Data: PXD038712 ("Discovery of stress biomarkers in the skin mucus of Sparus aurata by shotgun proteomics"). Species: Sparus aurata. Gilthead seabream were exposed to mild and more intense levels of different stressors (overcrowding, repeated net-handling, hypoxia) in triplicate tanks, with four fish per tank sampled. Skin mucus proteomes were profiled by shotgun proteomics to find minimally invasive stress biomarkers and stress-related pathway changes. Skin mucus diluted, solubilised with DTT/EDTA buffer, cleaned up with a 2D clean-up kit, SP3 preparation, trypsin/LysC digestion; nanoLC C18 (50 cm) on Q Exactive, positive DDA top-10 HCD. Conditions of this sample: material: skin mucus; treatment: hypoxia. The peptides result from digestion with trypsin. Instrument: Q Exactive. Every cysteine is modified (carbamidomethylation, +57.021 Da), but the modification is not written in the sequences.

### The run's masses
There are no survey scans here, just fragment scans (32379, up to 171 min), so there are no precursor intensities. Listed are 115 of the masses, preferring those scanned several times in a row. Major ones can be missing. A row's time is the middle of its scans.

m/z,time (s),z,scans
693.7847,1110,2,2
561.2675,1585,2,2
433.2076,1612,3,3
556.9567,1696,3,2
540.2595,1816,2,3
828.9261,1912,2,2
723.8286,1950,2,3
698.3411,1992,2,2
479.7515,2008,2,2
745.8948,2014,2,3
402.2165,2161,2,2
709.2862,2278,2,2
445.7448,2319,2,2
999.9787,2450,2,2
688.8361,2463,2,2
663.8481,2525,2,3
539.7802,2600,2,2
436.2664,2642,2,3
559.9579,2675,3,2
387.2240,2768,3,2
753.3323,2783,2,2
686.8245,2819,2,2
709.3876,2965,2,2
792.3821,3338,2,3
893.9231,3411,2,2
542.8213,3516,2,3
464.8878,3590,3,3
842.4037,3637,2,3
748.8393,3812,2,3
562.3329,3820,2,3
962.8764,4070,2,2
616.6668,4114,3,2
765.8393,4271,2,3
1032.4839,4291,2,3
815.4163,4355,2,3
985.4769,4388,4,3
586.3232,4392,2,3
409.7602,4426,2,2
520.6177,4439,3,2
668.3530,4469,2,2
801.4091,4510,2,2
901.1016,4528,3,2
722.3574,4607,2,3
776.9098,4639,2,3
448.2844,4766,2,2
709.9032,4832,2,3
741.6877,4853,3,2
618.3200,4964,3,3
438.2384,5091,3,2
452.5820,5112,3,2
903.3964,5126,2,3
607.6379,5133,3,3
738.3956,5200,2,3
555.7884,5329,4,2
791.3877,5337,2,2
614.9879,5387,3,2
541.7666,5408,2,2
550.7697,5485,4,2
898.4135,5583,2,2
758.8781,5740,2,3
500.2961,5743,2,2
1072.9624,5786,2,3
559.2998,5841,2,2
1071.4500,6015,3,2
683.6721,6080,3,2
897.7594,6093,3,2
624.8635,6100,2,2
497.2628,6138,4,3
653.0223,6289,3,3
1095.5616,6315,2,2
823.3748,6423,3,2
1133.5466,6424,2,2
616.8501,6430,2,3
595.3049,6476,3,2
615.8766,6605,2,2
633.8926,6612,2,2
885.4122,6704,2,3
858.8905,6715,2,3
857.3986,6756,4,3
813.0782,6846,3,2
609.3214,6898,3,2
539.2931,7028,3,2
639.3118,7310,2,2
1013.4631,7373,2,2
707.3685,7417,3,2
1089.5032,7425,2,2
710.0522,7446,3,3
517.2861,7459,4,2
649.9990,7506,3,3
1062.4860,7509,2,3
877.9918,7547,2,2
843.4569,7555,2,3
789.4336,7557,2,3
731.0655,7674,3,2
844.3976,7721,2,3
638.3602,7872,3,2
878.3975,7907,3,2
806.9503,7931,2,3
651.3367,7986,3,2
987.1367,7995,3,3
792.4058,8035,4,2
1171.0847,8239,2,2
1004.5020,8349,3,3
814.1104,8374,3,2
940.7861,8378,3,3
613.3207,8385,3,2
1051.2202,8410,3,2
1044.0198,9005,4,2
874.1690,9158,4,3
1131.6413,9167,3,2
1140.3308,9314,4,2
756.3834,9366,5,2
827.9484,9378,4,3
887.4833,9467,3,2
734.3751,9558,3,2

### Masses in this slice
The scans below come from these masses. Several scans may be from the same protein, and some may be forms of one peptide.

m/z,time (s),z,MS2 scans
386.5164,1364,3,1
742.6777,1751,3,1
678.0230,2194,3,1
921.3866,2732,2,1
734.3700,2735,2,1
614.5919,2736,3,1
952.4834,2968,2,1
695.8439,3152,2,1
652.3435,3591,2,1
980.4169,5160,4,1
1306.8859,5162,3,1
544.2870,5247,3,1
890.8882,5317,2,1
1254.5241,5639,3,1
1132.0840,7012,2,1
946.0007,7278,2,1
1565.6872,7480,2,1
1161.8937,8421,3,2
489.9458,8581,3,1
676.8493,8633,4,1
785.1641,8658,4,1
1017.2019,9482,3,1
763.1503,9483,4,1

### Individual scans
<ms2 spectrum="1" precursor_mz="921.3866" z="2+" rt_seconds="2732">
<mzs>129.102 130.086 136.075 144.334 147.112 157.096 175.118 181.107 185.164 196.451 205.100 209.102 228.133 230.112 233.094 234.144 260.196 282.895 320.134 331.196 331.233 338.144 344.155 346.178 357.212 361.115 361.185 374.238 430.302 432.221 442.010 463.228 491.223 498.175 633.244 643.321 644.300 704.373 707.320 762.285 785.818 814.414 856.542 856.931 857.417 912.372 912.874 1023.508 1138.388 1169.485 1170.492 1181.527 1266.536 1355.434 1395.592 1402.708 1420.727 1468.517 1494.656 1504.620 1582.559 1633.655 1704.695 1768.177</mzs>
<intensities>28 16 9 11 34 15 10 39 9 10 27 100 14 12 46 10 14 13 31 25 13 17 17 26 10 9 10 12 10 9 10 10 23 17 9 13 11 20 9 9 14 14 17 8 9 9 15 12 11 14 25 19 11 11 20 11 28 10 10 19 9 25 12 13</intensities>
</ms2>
Ion assignments:
  129.102 y1-H2O
  130.086 y1-NH3
  136.075 imm Y
  147.112 y1
  181.107 a2
  209.102 b2
  228.133 int LN
  260.196 y2
  320.134 b3-H2O
  338.144 b3
  357.212 y3-NH3
  361.115 int AEC
  374.238 y3
  498.175 b4
  704.373 y6
  762.285 b6
  912.372 precursor-H2O(2+)
  912.874 precursor-NH3(2+)
  1138.388 b9
  1181.527 y10
  1355.434 b11
  1468.517 b12
  1504.620 y12
  1582.559 b13
  1633.655 y13
  1704.695 y14
ID: HAECYTCTDCGLNLK
Chance of being right: 0.99

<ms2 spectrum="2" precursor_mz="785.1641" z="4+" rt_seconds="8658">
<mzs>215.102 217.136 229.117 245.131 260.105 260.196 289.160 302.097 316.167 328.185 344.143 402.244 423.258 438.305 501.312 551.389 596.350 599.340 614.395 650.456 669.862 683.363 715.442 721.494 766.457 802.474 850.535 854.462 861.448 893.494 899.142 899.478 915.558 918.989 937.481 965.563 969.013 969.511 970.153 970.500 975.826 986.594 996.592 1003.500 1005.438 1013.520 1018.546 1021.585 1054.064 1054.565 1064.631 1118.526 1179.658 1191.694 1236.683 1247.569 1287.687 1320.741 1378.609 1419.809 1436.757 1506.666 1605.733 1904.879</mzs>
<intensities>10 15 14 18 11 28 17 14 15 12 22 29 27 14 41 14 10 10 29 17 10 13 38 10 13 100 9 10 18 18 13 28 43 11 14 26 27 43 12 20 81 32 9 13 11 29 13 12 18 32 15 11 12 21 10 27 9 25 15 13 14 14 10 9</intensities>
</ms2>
Ion assignments:
  260.196 y2
  328.185 b3
  344.143 int LDD
  423.258 y3
  596.350 y10(2+)
  861.448 y22(3+)
  893.494 y7
  899.142 y23(3+)
  899.478 y23(3+) iso1
  937.481 y24(3+)
  975.826 y25(3+)
  1013.520 y26(3+)
  1021.585 y8
  1191.694 y10
  1320.741 y11
  1419.809 y12
ID: VLDDLTTTRSDLEMQVEGLKEELVYLK
Chance of being right: 0.99

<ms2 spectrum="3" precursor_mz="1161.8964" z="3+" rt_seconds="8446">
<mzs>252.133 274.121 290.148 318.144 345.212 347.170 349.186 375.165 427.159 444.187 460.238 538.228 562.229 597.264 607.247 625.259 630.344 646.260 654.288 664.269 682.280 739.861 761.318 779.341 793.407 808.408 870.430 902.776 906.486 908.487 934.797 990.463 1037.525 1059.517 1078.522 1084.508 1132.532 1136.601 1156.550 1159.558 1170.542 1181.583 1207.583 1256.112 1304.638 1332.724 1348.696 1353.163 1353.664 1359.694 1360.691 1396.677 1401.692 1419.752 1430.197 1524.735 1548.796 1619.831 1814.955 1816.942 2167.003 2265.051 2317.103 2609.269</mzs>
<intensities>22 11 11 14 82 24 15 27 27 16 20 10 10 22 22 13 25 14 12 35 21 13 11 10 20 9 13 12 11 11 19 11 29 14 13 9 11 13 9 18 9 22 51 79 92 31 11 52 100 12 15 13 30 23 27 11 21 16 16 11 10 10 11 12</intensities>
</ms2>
Ion assignments:
  252.133 int GPP
  318.144 int YGP
  345.212 y3
  349.186 int GPPP
  375.165 int YGPG
  444.187 b5-H2O
  460.238 y4
  597.264 a6
  607.247 b6-H2O
  625.259 b6
  630.344 y6
  654.288 a7
  664.269 b7-H2O
  682.280 b7
  761.318 b8-H2O
  779.341 b8
  793.407 y7
  870.430 y16-NH3(2+)
  906.486 y8
  1037.525 y9
  1059.517 y31(3+)
  1078.522 y32(3+)
  1136.601 y10
  1207.583 y23(2+)
  1256.112 y24(2+)
  1304.638 y25(2+)
  1332.724 y12
  1353.163 y26(2+)
  1353.664 y26(2+) iso1
  1401.692 y27(2+)
  1419.752 y13
  1430.197 y28(2+)
  1548.796 y14
  1619.831 y15
  2317.103 y22
ID: SYGPGYGPPPPPPGEYGGHAESPVVMLYGLDPTK
Chance of being right: 0.90

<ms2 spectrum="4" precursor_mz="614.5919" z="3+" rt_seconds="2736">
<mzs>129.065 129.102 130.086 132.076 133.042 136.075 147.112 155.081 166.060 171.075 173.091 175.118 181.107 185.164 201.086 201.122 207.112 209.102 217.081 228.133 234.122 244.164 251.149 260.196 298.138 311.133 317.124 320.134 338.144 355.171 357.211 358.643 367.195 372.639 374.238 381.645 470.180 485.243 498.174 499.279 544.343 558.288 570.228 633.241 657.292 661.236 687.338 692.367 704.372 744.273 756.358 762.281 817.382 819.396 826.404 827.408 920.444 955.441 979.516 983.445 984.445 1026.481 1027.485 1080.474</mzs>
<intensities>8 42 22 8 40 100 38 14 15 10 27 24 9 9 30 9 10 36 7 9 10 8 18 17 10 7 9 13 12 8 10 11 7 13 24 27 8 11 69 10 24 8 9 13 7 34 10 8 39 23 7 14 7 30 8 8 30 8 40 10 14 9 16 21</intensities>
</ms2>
Same neutral mass as scan 1, at another charge and at about the same time. Recurring here: that scan's b2, b3, b4, b6, y1, y2, y3 and y6.
Ion assignments:
  129.102 y1-H2O
  130.086 y1-NH3
  133.042 imm C(cam)
  136.075 imm Y
  147.112 y1
  173.091 int AE-CO
  181.107 a2
  201.086 int AE
  209.102 b2
  217.081 int TD
  228.133 int LN
  244.164 y4(2+)
  260.196 y2
  320.134 b3-H2O
  338.144 b3
  357.211 y3-NH3
  372.639 b6-H2O(2+)
  374.238 y3
  381.645 b6(2+)
  470.180 a4
  498.174 b4
  544.343 y5
  633.241 a5
  661.236 b5
  704.372 y6
  744.273 b6-H2O
  762.281 b6
  819.396 y7
  920.444 y8
  1080.474 y9
ID: HAECYTCTDCGLNLK
Chance of being right: 0.99

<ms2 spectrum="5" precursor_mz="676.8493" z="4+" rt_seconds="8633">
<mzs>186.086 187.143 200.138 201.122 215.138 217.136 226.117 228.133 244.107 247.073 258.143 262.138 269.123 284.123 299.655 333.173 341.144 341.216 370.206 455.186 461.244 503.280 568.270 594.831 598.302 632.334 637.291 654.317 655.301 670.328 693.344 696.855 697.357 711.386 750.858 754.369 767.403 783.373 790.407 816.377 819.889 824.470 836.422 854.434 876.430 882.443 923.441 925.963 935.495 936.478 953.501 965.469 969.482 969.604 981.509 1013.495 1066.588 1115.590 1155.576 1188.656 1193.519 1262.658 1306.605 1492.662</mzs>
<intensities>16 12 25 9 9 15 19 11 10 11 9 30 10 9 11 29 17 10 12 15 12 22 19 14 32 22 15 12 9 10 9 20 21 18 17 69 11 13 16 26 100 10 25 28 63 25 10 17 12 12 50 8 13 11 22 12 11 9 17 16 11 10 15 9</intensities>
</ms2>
Ion assignments:
  200.138 b2
  201.122 int LS
  226.117 int PQ
  228.133 int NL
  247.073 int MD
  262.138 y2
  333.173 y3
  341.144 int PQD
  455.186 int PQDN
  503.280 y5
  568.270 int PQDNL
  637.291 b6-NH3
  654.317 b6
  655.301 int PQDNLS
  696.855 y12(2+)
  697.357 y12(2+) iso1
  754.369 y13(2+)
  767.403 b7
  819.889 y14(2+)
  836.422 b8-H2O
  854.434 b8
  876.430 y15(2+)
  923.441 y8
  925.963 y16(2+)
  935.495 b9-H2O
  936.478 b9-NH3
  953.501 b9
  969.482 y17(2+)
  1066.588 b10
ID: AKPQDNLSVIMDEIRAQYEGIADK
Chance of being right: 0.99

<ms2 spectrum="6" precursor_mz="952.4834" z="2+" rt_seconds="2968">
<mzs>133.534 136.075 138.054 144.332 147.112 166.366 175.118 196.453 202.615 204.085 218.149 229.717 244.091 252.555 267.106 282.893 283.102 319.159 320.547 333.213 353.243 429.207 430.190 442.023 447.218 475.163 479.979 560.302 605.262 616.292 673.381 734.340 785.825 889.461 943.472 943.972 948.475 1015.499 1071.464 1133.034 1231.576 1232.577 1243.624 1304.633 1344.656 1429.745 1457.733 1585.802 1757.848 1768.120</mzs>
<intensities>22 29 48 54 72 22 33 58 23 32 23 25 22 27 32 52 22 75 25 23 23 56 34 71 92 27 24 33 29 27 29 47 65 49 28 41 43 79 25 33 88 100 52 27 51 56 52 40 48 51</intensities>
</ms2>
Ion assignments:
  147.112 y1
  319.159 y3
  429.207 y4-H2O
  430.190 y4-NH3
  447.218 y4
  560.302 y5
  616.292 b11(2+)
  673.381 y6
  889.461 y8
  943.472 precursor-H2O(2+)
  943.972 precursor-NH3(2+)
  1015.499 b9
  1231.576 b11
  1232.577 b11 iso1
  1344.656 b12
  1429.745 a13
  1457.733 b13
  1585.802 b14
  1757.848 b16
ID: VVSRTEEVDSEIIQGDK
Chance of being right: 0.90

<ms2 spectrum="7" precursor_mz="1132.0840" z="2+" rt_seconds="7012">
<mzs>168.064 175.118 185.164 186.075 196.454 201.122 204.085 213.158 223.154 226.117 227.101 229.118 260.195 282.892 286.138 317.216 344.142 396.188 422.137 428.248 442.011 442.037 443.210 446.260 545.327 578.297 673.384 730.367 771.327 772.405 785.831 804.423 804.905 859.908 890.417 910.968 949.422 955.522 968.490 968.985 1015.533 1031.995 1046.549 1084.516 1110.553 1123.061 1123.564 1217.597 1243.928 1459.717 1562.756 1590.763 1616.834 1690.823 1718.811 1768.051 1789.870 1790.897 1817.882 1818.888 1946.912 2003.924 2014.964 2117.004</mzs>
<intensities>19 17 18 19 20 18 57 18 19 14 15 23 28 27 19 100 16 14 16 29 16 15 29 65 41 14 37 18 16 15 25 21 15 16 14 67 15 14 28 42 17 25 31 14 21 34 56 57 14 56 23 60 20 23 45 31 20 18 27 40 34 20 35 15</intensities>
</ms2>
Relative to scan 2, this peptide measures about 874.47 Da lighter. Recurring here: scan 2's y2. Moved by the same mass: scan 2's y10 to 317.216 (y3 here), y11 to 446.260 (y4 here), y12 to 545.327 (y5 here).
Ion assignments:
  185.164 a2
  201.122 int LD-CO
  213.158 b2
  229.118 int LD
  260.195 y2
  286.138 int VEG
  317.216 y3
  344.142 int LDD
  428.248 y4-H2O
  443.210 b4
  446.260 y4
  545.327 y5
  673.384 y6
  730.367 b13(2+)
  804.423 y7
  859.908 b15(2+)
  910.968 y16(2+)
  968.490 y17(2+)
  968.985 y17(2+) iso1
  1015.533 b9
  1046.549 y9
  1123.061 precursor-H2O(2+)
  1123.564 precursor-NH3(2+)
  1217.597 b11
  1459.717 b13
  1562.756 a14
  1590.763 b14
  1690.823 y15-NH3
  1718.811 b15
  1817.882 b16
  1818.888 b16 iso1
  1946.912 b17
  2003.924 b18
  2117.004 b19
ID: VLDDLTTTRSDLEMQVEGLK
Chance of being right: 0.90

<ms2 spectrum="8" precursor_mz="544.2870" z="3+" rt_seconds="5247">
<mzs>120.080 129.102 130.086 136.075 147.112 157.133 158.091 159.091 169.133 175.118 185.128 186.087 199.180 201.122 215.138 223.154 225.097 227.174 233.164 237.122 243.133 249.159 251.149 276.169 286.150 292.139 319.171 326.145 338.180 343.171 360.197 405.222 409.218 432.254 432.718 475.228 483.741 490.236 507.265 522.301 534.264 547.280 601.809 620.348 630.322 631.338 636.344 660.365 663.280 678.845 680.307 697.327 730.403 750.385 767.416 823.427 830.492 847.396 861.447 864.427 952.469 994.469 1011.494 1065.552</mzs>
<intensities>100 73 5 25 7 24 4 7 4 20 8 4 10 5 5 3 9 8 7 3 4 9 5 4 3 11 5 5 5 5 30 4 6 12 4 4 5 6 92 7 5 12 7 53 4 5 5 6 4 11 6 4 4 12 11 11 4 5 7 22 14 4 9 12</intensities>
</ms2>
Ion assignments:
  120.080 imm F
  157.133 a2
  158.091 y1-NH3
  175.118 y1
  185.128 b2
  186.087 int GQ
  201.122 int IS
  223.154 int HL-CO
  225.097 int SH
  251.149 int HL
  286.150 y2-NH3
  338.180 int ISH
  343.171 y3-NH3
  360.197 y3
  409.218 b4
  432.718 b8(2+)
  490.236 y4-NH3
  507.265 y4
  522.301 b5
  620.348 y5
  636.344 b6
  750.385 b7
  767.416 y6
  847.396 b8-NH3
  864.427 b8
  994.469 b9-NH3
  1011.494 b9
ID: AISHLNNNFLFGQR
Chance of being right: 0.99

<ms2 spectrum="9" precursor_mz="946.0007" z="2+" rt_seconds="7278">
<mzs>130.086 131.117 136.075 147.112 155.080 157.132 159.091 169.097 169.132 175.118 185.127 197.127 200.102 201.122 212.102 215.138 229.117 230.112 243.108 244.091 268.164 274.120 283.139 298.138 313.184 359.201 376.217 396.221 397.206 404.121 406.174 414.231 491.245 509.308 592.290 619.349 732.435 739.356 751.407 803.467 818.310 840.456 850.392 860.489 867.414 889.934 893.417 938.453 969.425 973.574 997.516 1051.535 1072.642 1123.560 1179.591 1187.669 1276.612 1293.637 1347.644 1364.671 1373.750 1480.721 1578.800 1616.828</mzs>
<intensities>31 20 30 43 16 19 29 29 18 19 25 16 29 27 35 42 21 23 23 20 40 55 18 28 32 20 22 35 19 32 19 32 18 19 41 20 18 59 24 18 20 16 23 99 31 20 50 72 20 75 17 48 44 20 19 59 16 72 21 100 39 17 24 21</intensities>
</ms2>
Ion assignments:
  130.086 y1-NH3
  147.112 y1
  157.132 a2
  185.127 b2
  197.127 int TL-H2O
  200.102 int AQ
  212.102 int QT-H2O
  215.138 int TL
  230.112 int QT
  243.108 int NQ
  313.184 b3
  376.217 y3
  396.221 b4-H2O
  397.206 b4-NH3
  414.231 b4
  491.245 y4
  509.308 b5-H2O
  592.290 y5
  739.356 y6
  840.456 b8
  850.392 y7-NH3
  867.414 y7
  938.453 y8
  1051.535 y9
  1179.591 y10
  1276.612 y11-NH3
  1293.637 y11
  1347.644 y12-NH3
  1364.671 y12
  1578.800 y14
  1616.828 b15
ID: LAQTLANQLAQFTDTQK
Chance of being right: 0.99

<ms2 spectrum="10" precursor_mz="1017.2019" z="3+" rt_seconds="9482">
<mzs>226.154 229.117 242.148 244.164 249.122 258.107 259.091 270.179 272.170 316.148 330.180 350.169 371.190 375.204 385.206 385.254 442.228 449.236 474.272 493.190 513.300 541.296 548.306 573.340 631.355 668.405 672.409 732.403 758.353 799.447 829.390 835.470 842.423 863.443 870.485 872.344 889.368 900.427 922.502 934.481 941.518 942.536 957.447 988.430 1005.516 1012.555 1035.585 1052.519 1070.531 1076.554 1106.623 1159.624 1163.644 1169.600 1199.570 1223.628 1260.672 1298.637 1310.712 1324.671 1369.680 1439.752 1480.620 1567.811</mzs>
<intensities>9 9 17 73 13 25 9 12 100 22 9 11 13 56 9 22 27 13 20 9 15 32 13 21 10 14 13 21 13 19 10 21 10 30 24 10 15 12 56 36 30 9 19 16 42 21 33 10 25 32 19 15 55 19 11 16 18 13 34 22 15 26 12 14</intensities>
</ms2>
Ion assignments:
  226.154 y2-H2O
  229.117 int DL
  242.148 int LQ
  244.164 y2
  258.107 int QE
  270.179 b3
  350.169 int SYV
  371.190 int LQE
  375.204 y3
  385.206 b4
  442.228 b5
  449.236 int SYVV
  474.272 y4
  513.300 a6
  541.296 b6
  573.340 y5
  672.409 y6
  835.470 y7
  842.423 b9
  922.502 y8
  957.447 b10
  1035.585 y9
  1052.519 b11-H2O
  1070.531 b11
  1106.623 y10
  1163.644 y11
  1169.600 b12
  1298.637 b13
  1310.712 y12
  1324.671 y25-NH3(2+)
  1369.680 b14
  1439.752 y13
  1567.811 y14
ID: GLVDGVTEADLVEALQEFGAISYVVVMPK
Chance of being right: 0.99

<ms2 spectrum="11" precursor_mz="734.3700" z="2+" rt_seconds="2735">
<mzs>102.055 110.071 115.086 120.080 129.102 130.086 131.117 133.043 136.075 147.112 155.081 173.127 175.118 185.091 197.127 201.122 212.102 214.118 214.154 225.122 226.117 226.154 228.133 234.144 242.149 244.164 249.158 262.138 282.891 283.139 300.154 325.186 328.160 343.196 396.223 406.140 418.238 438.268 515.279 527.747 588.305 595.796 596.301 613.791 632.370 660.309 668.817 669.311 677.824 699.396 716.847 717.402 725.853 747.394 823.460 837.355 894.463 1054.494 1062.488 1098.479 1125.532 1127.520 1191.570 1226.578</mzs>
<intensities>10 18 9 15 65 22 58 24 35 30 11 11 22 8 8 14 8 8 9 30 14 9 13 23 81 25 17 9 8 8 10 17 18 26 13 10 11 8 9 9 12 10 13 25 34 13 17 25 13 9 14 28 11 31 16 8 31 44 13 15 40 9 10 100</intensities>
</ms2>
Ion assignments:
  120.080 imm F
  129.102 y1-H2O
  130.086 y1-NH3
  133.043 imm C(cam)
  147.112 y1
  214.154 a2
  225.122 b2-NH3
  242.149 b2
  262.138 y2
  325.186 b3-H2O
  343.196 b3
  396.223 b4-H2O
  418.238 y3
  527.747 y8(2+)
  613.791 y10(2+)
  632.370 y5
  668.817 y11-H2O(2+)
  669.311 y11-NH3(2+)
  677.824 y11(2+)
  725.853 precursor-NH3(2+)
  747.394 y6
  894.463 y7
  1054.494 y8
  1125.532 y9
  1226.578 y10
ID: IQTACFDTIRDK
Chance of being right: 0.99

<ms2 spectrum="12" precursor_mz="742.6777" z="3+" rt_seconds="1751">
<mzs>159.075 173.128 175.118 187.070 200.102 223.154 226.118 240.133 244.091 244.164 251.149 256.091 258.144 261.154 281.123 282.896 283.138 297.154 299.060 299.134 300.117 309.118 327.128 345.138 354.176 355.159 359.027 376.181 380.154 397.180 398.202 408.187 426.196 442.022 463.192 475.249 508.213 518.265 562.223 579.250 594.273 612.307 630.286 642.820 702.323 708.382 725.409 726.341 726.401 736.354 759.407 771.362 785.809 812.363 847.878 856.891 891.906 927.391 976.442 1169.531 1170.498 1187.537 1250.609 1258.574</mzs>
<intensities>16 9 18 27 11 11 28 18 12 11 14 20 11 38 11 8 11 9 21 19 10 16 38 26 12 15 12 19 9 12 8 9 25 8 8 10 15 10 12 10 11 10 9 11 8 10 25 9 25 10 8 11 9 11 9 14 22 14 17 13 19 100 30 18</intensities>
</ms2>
Ion assignments:
  159.075 a2
  187.070 b2
  200.102 int QA
  226.118 int PQ
  240.133 int GTV-H2O
  244.091 b3
  258.144 int GTV
  261.154 y2
  281.123 int PNS-H2O
  283.138 int GPQ
  297.154 int PQA
  299.134 int PNS
  327.128 b4-H2O
  345.138 b4
  354.176 int GPQA
  376.181 y3
  397.180 int NGPQ
  426.196 b5-H2O
  475.249 y4
  594.273 y10(2+)
  612.307 y5
  847.878 y16-NH3(2+)
  891.906 y17(2+)
  976.442 y8
  1169.531 y10-H2O
  1187.537 y10
  1258.574 y11
ID: ADGTVAGNGPQAPNSYNHVDNK
Chance of being right: 0.99

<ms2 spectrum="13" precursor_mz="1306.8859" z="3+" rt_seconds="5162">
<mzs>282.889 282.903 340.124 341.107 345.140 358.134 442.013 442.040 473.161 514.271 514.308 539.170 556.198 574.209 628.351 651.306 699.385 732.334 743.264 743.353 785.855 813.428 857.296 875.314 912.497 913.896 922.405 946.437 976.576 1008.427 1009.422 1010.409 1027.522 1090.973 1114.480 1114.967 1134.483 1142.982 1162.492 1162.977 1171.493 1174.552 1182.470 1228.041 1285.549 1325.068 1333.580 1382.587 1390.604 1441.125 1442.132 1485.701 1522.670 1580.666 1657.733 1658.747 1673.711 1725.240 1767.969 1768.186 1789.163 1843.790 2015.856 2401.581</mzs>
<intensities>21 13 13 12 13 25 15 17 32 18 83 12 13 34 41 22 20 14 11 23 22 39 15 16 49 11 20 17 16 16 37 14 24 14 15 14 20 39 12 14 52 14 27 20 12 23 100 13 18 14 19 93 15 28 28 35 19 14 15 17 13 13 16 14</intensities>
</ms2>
Ion assignments:
  340.124 b3-H2O
  341.107 b3-NH3
  345.140 int QDT
  358.134 b3
  473.161 b4
  514.271 y9(2+)
  514.308 y4
  556.198 b5-H2O
  574.209 b5
  628.351 y5
  699.385 y6
  743.264 b6-NH3
  743.353 y14(2+)
  813.428 y7
  857.296 b7-H2O
  875.314 b7
  912.497 y8
  913.896 y18-NH3(2+)
  922.405 y18(2+)
  1008.427 y20(2+)
  1027.522 y9
  1114.480 y22(2+)
  1142.982 y23(2+)
  1162.492 y24-H2O(2+)
  1162.977 y24-NH3(2+)
  1171.493 y24(2+)
  1228.041 y25(2+)
  1325.068 y27-NH3(2+)
  1333.580 y27(2+)
  1390.604 y28(2+)
  1441.125 y29(2+)
  1485.701 y14
  1522.670 y30(2+)
  1657.733 y16
  1658.747 y16 iso1
  1843.790 y18
  2015.856 y20
ID: NDQDTWDYTNPNLGGPDGDADGN[+0.9840]GSNAEDVNANPNKR
Chance of being right: 0.98

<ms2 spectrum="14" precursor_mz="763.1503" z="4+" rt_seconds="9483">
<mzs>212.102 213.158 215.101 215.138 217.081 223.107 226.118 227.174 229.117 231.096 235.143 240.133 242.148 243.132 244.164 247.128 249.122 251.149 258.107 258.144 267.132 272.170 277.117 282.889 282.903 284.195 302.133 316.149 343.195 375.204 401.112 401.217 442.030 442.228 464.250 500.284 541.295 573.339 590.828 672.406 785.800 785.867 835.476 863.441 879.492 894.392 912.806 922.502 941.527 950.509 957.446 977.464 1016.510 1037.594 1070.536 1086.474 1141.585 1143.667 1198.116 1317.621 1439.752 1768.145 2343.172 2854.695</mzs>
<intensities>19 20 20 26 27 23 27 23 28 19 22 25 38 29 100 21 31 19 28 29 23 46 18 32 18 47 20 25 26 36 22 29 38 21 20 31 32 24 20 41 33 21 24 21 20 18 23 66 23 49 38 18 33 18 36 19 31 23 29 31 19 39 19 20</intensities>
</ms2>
Same neutral mass as scan 10, at another charge and at about the same time. Recurring here: that scan's b11, y2, y3, y5, y6, y7, y8 and y13.
Ion assignments:
  240.133 int GVT-H2O
  242.148 int GAI
  244.164 y2
  258.144 int GVT
  302.133 int TEA
  375.204 y3
  442.228 b5
  541.295 b6
  573.339 y5
  672.406 y6
  835.476 y7
  922.502 y8
  957.446 b10
  1070.536 b11
  1439.752 y13
ID: GLVDGVTEADLVEALQEFGAISYVVVMPK
Chance of being right: 0.90

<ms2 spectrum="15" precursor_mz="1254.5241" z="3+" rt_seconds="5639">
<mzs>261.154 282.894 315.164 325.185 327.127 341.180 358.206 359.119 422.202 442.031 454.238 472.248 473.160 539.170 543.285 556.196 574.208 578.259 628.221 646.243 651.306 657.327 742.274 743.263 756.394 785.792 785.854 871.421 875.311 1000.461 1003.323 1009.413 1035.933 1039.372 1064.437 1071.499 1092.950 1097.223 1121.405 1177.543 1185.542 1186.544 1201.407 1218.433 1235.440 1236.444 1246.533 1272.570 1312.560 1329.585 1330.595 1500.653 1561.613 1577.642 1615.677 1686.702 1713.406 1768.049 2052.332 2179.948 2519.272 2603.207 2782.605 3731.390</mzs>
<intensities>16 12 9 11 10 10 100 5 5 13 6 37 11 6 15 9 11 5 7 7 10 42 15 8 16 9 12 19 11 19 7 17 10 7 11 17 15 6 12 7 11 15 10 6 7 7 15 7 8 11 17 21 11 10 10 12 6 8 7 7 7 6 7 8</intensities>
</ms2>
Compared with scan 13, the neutral mass is about 157.09 Da lighter. Shared peaks include that scan's b4, b5 and b7. Moved by the same mass, divided by the ion's charge: that scan's y16 to 1500.653 (y15 here), y22(2+) to 1035.933 (y21(2+) here), y23(2+) to 1064.437 (y22(2+) here), y24(2+) to 1092.950 (y23(2+) here).
Ion assignments:
  261.154 y2
  325.185 int PNL
  327.127 int GGPD
  341.180 y3-NH3
  358.206 y3
  359.119 int DQD
  454.238 y4-H2O
  472.248 y4
  473.160 b4
  543.285 y5
  556.196 b5-H2O
  574.208 b5
  657.327 y6
  742.274 b6-H2O
  743.263 b6-NH3
  756.394 y7
  871.421 y8
  875.311 b7
  1000.461 y9
  1035.933 y21(2+)
  1064.437 y22(2+)
  1071.499 y10
  1092.950 y23(2+)
  1121.405 b9-H2O
  1185.542 y11
  1186.544 y11 iso1
  1235.440 b10-H2O
  1236.444 b10-NH3
  1246.533 y26-NH3(2+)
  1272.570 y12
  1312.560 y13-NH3
  1329.585 y13
  1330.595 y13 iso1
  1500.653 y15
  1577.642 b13
  1615.677 y16
ID: NDQDTWDYTNPNLGGPDGDADGNGSNAEDVNANPNK
Chance of being right: 0.99

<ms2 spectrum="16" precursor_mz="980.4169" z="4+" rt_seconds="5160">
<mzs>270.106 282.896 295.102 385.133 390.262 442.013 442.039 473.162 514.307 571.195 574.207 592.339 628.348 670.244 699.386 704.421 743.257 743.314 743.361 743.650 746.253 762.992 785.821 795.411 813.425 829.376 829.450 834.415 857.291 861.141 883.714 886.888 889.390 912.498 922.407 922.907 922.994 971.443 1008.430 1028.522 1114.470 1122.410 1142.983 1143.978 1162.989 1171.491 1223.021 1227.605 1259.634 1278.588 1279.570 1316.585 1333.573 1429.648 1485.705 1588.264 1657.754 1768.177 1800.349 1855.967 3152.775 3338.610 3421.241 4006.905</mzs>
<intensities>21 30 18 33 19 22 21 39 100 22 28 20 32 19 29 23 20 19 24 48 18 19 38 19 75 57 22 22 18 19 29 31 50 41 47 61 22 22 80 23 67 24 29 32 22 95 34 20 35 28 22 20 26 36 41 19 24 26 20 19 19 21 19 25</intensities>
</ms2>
The same neutral mass as scan 13, in a different charge state and at about the same time. Shared peaks include scan 13's y14(2+), y16, y18(2+), y20(2+), y22(2+), y23(2+), y24(2+) and y27(2+).
Ion assignments:
  270.106 int GPD
  385.133 int PDGD
  473.162 b4
  514.307 y4
  571.195 int PDGDAD
  574.207 b5
  628.348 y5
  699.386 y6
  743.257 b6-NH3
  743.314 y22(3+)
  743.361 y14(2+)
  743.650 y22(3+) iso1
  813.425 y7
  829.376 y16(2+)
  857.291 b7-H2O
  886.888 y17(2+)
  889.390 y27(3+)
  912.498 y8
  922.407 y18(2+)
  922.907 y18(2+) iso1
  1008.430 y20(2+)
  1114.470 y22(2+)
  1142.983 y23(2+)
  1162.989 y24-NH3(2+)
  1171.491 y24(2+)
  1227.605 y11
  1333.573 y27(2+)
  1485.705 y14
  1657.754 y16
ID: NDQDTWDYTNPNLGGPDGDADGN[+0.9840]GSNAEDVNANPNKR
Chance of being right: 0.85

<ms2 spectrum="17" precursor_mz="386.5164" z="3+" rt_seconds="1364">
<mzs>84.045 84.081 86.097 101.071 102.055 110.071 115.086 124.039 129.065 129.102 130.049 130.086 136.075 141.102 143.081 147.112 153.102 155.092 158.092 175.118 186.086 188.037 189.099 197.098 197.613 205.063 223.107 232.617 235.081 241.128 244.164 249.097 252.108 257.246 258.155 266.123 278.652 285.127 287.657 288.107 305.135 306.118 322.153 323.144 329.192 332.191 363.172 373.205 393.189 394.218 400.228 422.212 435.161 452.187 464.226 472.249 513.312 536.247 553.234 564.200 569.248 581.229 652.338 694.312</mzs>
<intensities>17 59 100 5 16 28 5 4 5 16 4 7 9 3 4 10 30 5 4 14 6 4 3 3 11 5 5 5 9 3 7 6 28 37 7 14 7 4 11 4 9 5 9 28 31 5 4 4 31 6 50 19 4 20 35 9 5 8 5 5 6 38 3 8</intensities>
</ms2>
Ion assignments:
  84.045 imm E-H2O
  86.097 imm L/I
  102.055 imm E
  110.071 imm H
  115.086 int AA-CO
  143.081 int AA
  158.092 y1-NH3
  175.118 y1
  197.098 y3(2+)
  232.617 y4(2+)
  235.081 b2-NH3
  252.108 b2
  258.155 y2-CH4SO
  305.135 b3-H2O
  306.118 b3-NH3
  322.153 y2
  323.144 b3
  329.192 y3-CH4SO
  393.189 y3
  400.228 y4-CH4SO
  435.161 b4-NH3
  452.187 b4
  464.226 y4
  513.312 y5-CH4SO
  553.234 a5
  564.200 b5-NH3
  581.229 b5
  694.312 b6
ID: NHAEELAAM[+15.9949]R
Chance of being right: 0.99

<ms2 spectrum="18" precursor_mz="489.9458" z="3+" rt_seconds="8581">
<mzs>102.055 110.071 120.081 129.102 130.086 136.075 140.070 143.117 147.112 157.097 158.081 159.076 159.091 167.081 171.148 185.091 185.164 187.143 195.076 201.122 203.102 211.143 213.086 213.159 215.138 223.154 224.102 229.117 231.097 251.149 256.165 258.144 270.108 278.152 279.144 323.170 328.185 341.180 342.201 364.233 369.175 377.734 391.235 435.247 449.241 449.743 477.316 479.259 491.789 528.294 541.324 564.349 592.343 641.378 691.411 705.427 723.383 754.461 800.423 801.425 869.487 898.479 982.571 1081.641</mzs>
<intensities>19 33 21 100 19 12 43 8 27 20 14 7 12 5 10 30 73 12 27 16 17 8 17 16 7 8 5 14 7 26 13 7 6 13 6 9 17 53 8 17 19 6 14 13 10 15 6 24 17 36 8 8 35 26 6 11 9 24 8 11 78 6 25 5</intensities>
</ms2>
Ion assignments:
  102.055 a1
  110.071 imm H
  129.102 y1-H2O
  130.086 y1-NH3
  147.112 y1
  203.102 a2
  213.086 b2-H2O
  231.097 b2
  256.165 int GVV
  258.144 int TGV
  270.108 b3-H2O
  278.152 y2
  328.185 int VID
  342.201 int IDL
  364.233 int LLH
  369.175 b4-H2O
  377.734 y6(2+)
  391.235 y3
  435.247 y7(2+)
  477.316 int LLHL
  479.259 int DLLH
  491.789 y8(2+)
  528.294 y4
  541.324 y9(2+)
  641.378 y5
  754.461 y6
  869.487 y7
  982.571 y8
  1081.641 y9
ID: ETGVVIDLLHLMK
Chance of being right: 0.90
Could also be: KEEVILHDMILK (0.05)
Different peptides fit this precursor.

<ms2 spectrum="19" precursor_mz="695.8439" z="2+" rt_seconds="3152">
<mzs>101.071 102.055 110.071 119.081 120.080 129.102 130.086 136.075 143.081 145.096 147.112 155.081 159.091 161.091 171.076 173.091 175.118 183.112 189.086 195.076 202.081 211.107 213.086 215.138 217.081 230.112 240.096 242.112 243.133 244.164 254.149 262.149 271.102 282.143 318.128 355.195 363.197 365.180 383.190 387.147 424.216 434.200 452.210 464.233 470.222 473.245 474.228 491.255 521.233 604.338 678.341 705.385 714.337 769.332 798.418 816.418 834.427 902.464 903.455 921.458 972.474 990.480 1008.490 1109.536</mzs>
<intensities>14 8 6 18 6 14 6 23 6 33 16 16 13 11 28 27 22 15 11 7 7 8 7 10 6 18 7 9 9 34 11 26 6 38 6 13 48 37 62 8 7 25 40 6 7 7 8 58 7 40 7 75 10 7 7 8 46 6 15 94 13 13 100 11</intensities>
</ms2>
Ion assignments:
  101.071 imm Q
  102.055 imm E
  145.096 int AT-CO
  155.081 int AT-H2O
  161.091 int TS-CO
  171.076 int TS-H2O
  173.091 int AT
  175.118 y1
  183.112 a2
  189.086 int TS
  211.107 b2
  215.138 int TL
  217.081 int SE
  230.112 int QT
  254.149 a3
  262.149 y2
  282.143 b3
  318.128 int SET
  355.195 a4
  363.197 y3
  365.180 b4-H2O
  383.190 b4
  452.210 b5-H2O
  470.222 b5
  473.245 y4-H2O
  474.228 y4-NH3
  491.255 y4
  604.338 y5
  705.385 y6
  769.332 b8-H2O
  816.418 y7-H2O
  834.427 y7
  903.455 y8-H2O
  921.458 y8
  990.480 y9-H2O
  1008.490 y9
  1109.536 y10
ID: [-17.0265]-QVATSSETLQTSR
Chance of being right: 0.99

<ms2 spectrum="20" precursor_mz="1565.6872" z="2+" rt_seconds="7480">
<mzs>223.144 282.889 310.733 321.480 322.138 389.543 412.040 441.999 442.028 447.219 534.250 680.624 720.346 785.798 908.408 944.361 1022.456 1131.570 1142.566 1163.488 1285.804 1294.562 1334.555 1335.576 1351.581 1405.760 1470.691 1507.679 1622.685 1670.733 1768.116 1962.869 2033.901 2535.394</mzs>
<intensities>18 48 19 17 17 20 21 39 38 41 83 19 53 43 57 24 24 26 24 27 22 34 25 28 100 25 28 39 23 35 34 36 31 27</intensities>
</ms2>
Ion assignments:
  322.138 int SYA
  447.219 y4
  534.250 y5
  720.346 y7
  908.408 b9
  1022.456 y10
  1294.562 y13
  1334.555 y14-NH3
  1351.581 y14
  1507.679 y16
  1670.733 y17
ID: VSYASDGLDGMAGSFYGVGGTNNGMSVSGNEK with an M+2 precursor
Chance of being right: 0.90

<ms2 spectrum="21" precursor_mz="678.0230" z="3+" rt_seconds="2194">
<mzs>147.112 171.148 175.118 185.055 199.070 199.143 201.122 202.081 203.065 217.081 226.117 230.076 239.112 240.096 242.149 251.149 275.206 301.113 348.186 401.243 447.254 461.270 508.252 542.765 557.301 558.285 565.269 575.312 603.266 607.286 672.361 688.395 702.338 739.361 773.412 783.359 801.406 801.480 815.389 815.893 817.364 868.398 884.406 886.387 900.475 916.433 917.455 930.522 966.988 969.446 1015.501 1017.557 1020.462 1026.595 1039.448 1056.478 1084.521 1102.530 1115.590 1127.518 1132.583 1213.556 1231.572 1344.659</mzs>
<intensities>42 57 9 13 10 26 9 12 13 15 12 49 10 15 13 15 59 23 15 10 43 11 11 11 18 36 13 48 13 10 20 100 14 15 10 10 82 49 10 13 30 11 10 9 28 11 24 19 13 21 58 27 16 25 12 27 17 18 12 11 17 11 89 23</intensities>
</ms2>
Compared with scan 6, this peptide measures about 128.09 Da heavier. Recurring here: scan 6's b9, b11, b12 and y1. Moved by the same mass: scan 6's y3 to 447.254 (y4 here), y4 to 575.312 (y5 here), y5 to 688.395 (y6 here), y6 to 801.480 (y7 here), y8 to 1017.557 (y9 here).
Ion assignments:
  147.112 y1
  171.148 a2
  185.055 int DS-H2O
  199.070 int SE-H2O
  199.143 b2
  203.065 int DS
  217.081 int SE
  242.149 int IQ
  275.206 y2
  301.113 int QGD
  401.243 y7(2+)
  447.254 y4
  508.252 b9(2+)
  542.765 b10-H2O(2+)
  557.301 y5-H2O
  558.285 y5-NH3
  575.312 y5
  607.286 b11-H2O(2+)
  672.361 b6
  688.395 y6
  773.412 a7
  801.406 b7
  801.480 y7
  900.475 b8
  917.455 y16(2+)
  930.522 y8
  966.988 y17(2+)
  1015.501 b9
  1017.557 y9
  1084.521 b10-H2O
  1102.530 b10
  1132.583 y10
  1213.556 b11-H2O
  1231.572 b11
  1344.659 b12
ID: VVSRTEEVDSEIIQGDKK
Chance of being right: 0.99

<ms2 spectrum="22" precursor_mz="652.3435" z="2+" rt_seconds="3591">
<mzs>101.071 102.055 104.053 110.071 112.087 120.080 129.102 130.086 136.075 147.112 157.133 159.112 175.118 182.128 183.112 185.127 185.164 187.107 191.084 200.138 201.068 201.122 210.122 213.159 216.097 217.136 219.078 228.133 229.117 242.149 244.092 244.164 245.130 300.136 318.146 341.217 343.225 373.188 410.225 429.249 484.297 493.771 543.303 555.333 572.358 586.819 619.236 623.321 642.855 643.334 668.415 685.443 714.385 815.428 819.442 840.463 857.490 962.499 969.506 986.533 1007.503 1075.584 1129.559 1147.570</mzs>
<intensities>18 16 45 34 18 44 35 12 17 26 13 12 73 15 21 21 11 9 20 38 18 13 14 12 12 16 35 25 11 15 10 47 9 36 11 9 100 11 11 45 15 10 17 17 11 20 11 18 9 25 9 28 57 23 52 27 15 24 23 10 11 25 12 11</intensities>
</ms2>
Ion assignments:
  102.055 imm E
  104.053 imm M
  112.087 imm R-NH3
  157.133 int IA-CO
  159.112 int SV-CO
  175.118 y1
  185.127 int IA
  187.107 int SV
  191.084 a2
  201.068 b2-H2O
  201.122 int VE-CO
  219.078 b2
  229.117 int VE
  242.149 int IAG
  300.136 b3-H2O
  318.146 b3
  343.225 y6(2+)
  429.249 y8(2+)
  484.297 y4-NH3
  493.771 y9(2+)
  543.303 y10(2+)
  555.333 y5-NH3
  572.358 y5
  586.819 y11(2+)
  619.236 b6
  643.334 precursor-H2O(2+)
  668.415 y6-NH3
  685.443 y6
  840.463 y8-NH3
  857.490 y8
  969.506 y9-NH3
  986.533 y9
  1129.559 b11
ID: MSVEGDIAGLRR
Chance of being right: 0.99

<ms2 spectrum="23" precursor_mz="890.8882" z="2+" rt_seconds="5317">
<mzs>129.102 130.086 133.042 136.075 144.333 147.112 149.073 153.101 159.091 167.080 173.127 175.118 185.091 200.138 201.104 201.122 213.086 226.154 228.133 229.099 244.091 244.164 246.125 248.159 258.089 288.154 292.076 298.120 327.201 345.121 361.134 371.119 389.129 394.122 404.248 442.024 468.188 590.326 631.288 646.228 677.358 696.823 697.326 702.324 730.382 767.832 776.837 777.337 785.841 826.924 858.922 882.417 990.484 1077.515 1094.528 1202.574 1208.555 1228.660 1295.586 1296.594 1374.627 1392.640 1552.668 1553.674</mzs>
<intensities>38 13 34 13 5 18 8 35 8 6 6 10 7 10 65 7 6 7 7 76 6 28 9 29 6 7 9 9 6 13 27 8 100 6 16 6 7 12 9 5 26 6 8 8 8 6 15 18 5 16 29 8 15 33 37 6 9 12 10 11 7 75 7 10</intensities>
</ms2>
Ion assignments: -
ID: no reliable match

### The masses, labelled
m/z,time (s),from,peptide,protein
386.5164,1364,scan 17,NHAEELAAM[+15.9949]R,Keratin 97 (A0A671TRP5) (or a close relative)
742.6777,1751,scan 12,ADGTVAGNGPQAPNSYNHVDNK,SEC24A
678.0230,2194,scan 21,VVSRTEEVDSEIIQGDKK,Keratin 97 (A0A671TRP5) (or a close relative)
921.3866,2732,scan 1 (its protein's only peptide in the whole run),HAECYTCTDCGLNLK,PDLIM2 (rests on one peptide)
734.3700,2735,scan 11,IQTACFDTIRDK,IDH3A
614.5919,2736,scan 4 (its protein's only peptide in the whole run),HAECYTCTDCGLNLK,PDLIM2 (rests on one peptide)
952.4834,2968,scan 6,VVSRTEEVDSEIIQGDK,Keratin 97 (A0A671TRP5) (or a close relative)
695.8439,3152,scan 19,[-17.0265]-QVATSSETLQTSR,Keratin 97 (A0A671TRP5) (or a close relative)
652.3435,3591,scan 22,MSVEGDIAGLRR,Keratin 97 (A0A671TRP5) (or a close relative)
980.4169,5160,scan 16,NDQDTWDYTNPNLGGPDGDADGN[+0.9840]GSNAEDVNANPNKR,HNRNPL
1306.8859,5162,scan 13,NDQDTWDYTNPNLGGPDGDADGN[+0.9840]GSNAEDVNANPNKR,HNRNPL
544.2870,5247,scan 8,AISHLNNNFLFGQR,HNRNPL
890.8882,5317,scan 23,unassigned,-
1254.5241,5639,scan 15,NDQDTWDYTNPNLGGPDGDADGNGSNAEDVNANPNK,HNRNPL
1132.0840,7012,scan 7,VLDDLTTTRSDLEMQVEGLK,Keratin 97 (A0A671TRP5) (or a close relative)
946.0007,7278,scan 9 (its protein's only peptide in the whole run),LAQTLANQLAQFTDTQK,AH domain-containing protein (A0A671TR84) (rests on one peptide)
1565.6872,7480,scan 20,VSYASDGLDGMAGSFYGVGGTNNGMSVSGNEK with an M+2 precursor,Keratin 97 (A0A671TRP5) (or a close relative)
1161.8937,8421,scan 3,SYGPGYGPPPPPPGEYGGHAESPVVMLYGLDPTK,HNRNPL
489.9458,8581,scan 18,ETGVVIDLLHLMK,-
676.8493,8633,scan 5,AKPQDNLSVIMDEIRAQYEGIADK,Keratin 97 (A0A671TRP5) (or a close relative)
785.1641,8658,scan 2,VLDDLTTTRSDLEMQVEGLKEELVYLK,Keratin 97 (A0A671TRP5) (or a close relative)
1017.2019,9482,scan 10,GLVDGVTEADLVEALQEFGAISYVVVMPK,HNRNPL
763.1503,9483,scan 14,GLVDGVTEADLVEALQEFGAISYVVVMPK,HNRNPL

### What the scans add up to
- Scans 2, 5, 6, 7, 17, 19, 20, 21 and 22: 9 peptides of Keratin 97 (LOC115578798, A0A671TRP5). These scans cover residues 38-69, 164-202, 204-213, 227-250, 269-281 and 413-430 of its 430 residues.
- Scans 3, 8, 10, 13, 14, 15 and 16: 5 peptides of Heterogeneous nuclear ribonucleoprotein L (HNRNPL, A0A671URG9). These scans cover residues 44-72, 214-250, 296-329 and 371-384 of its 552 residues.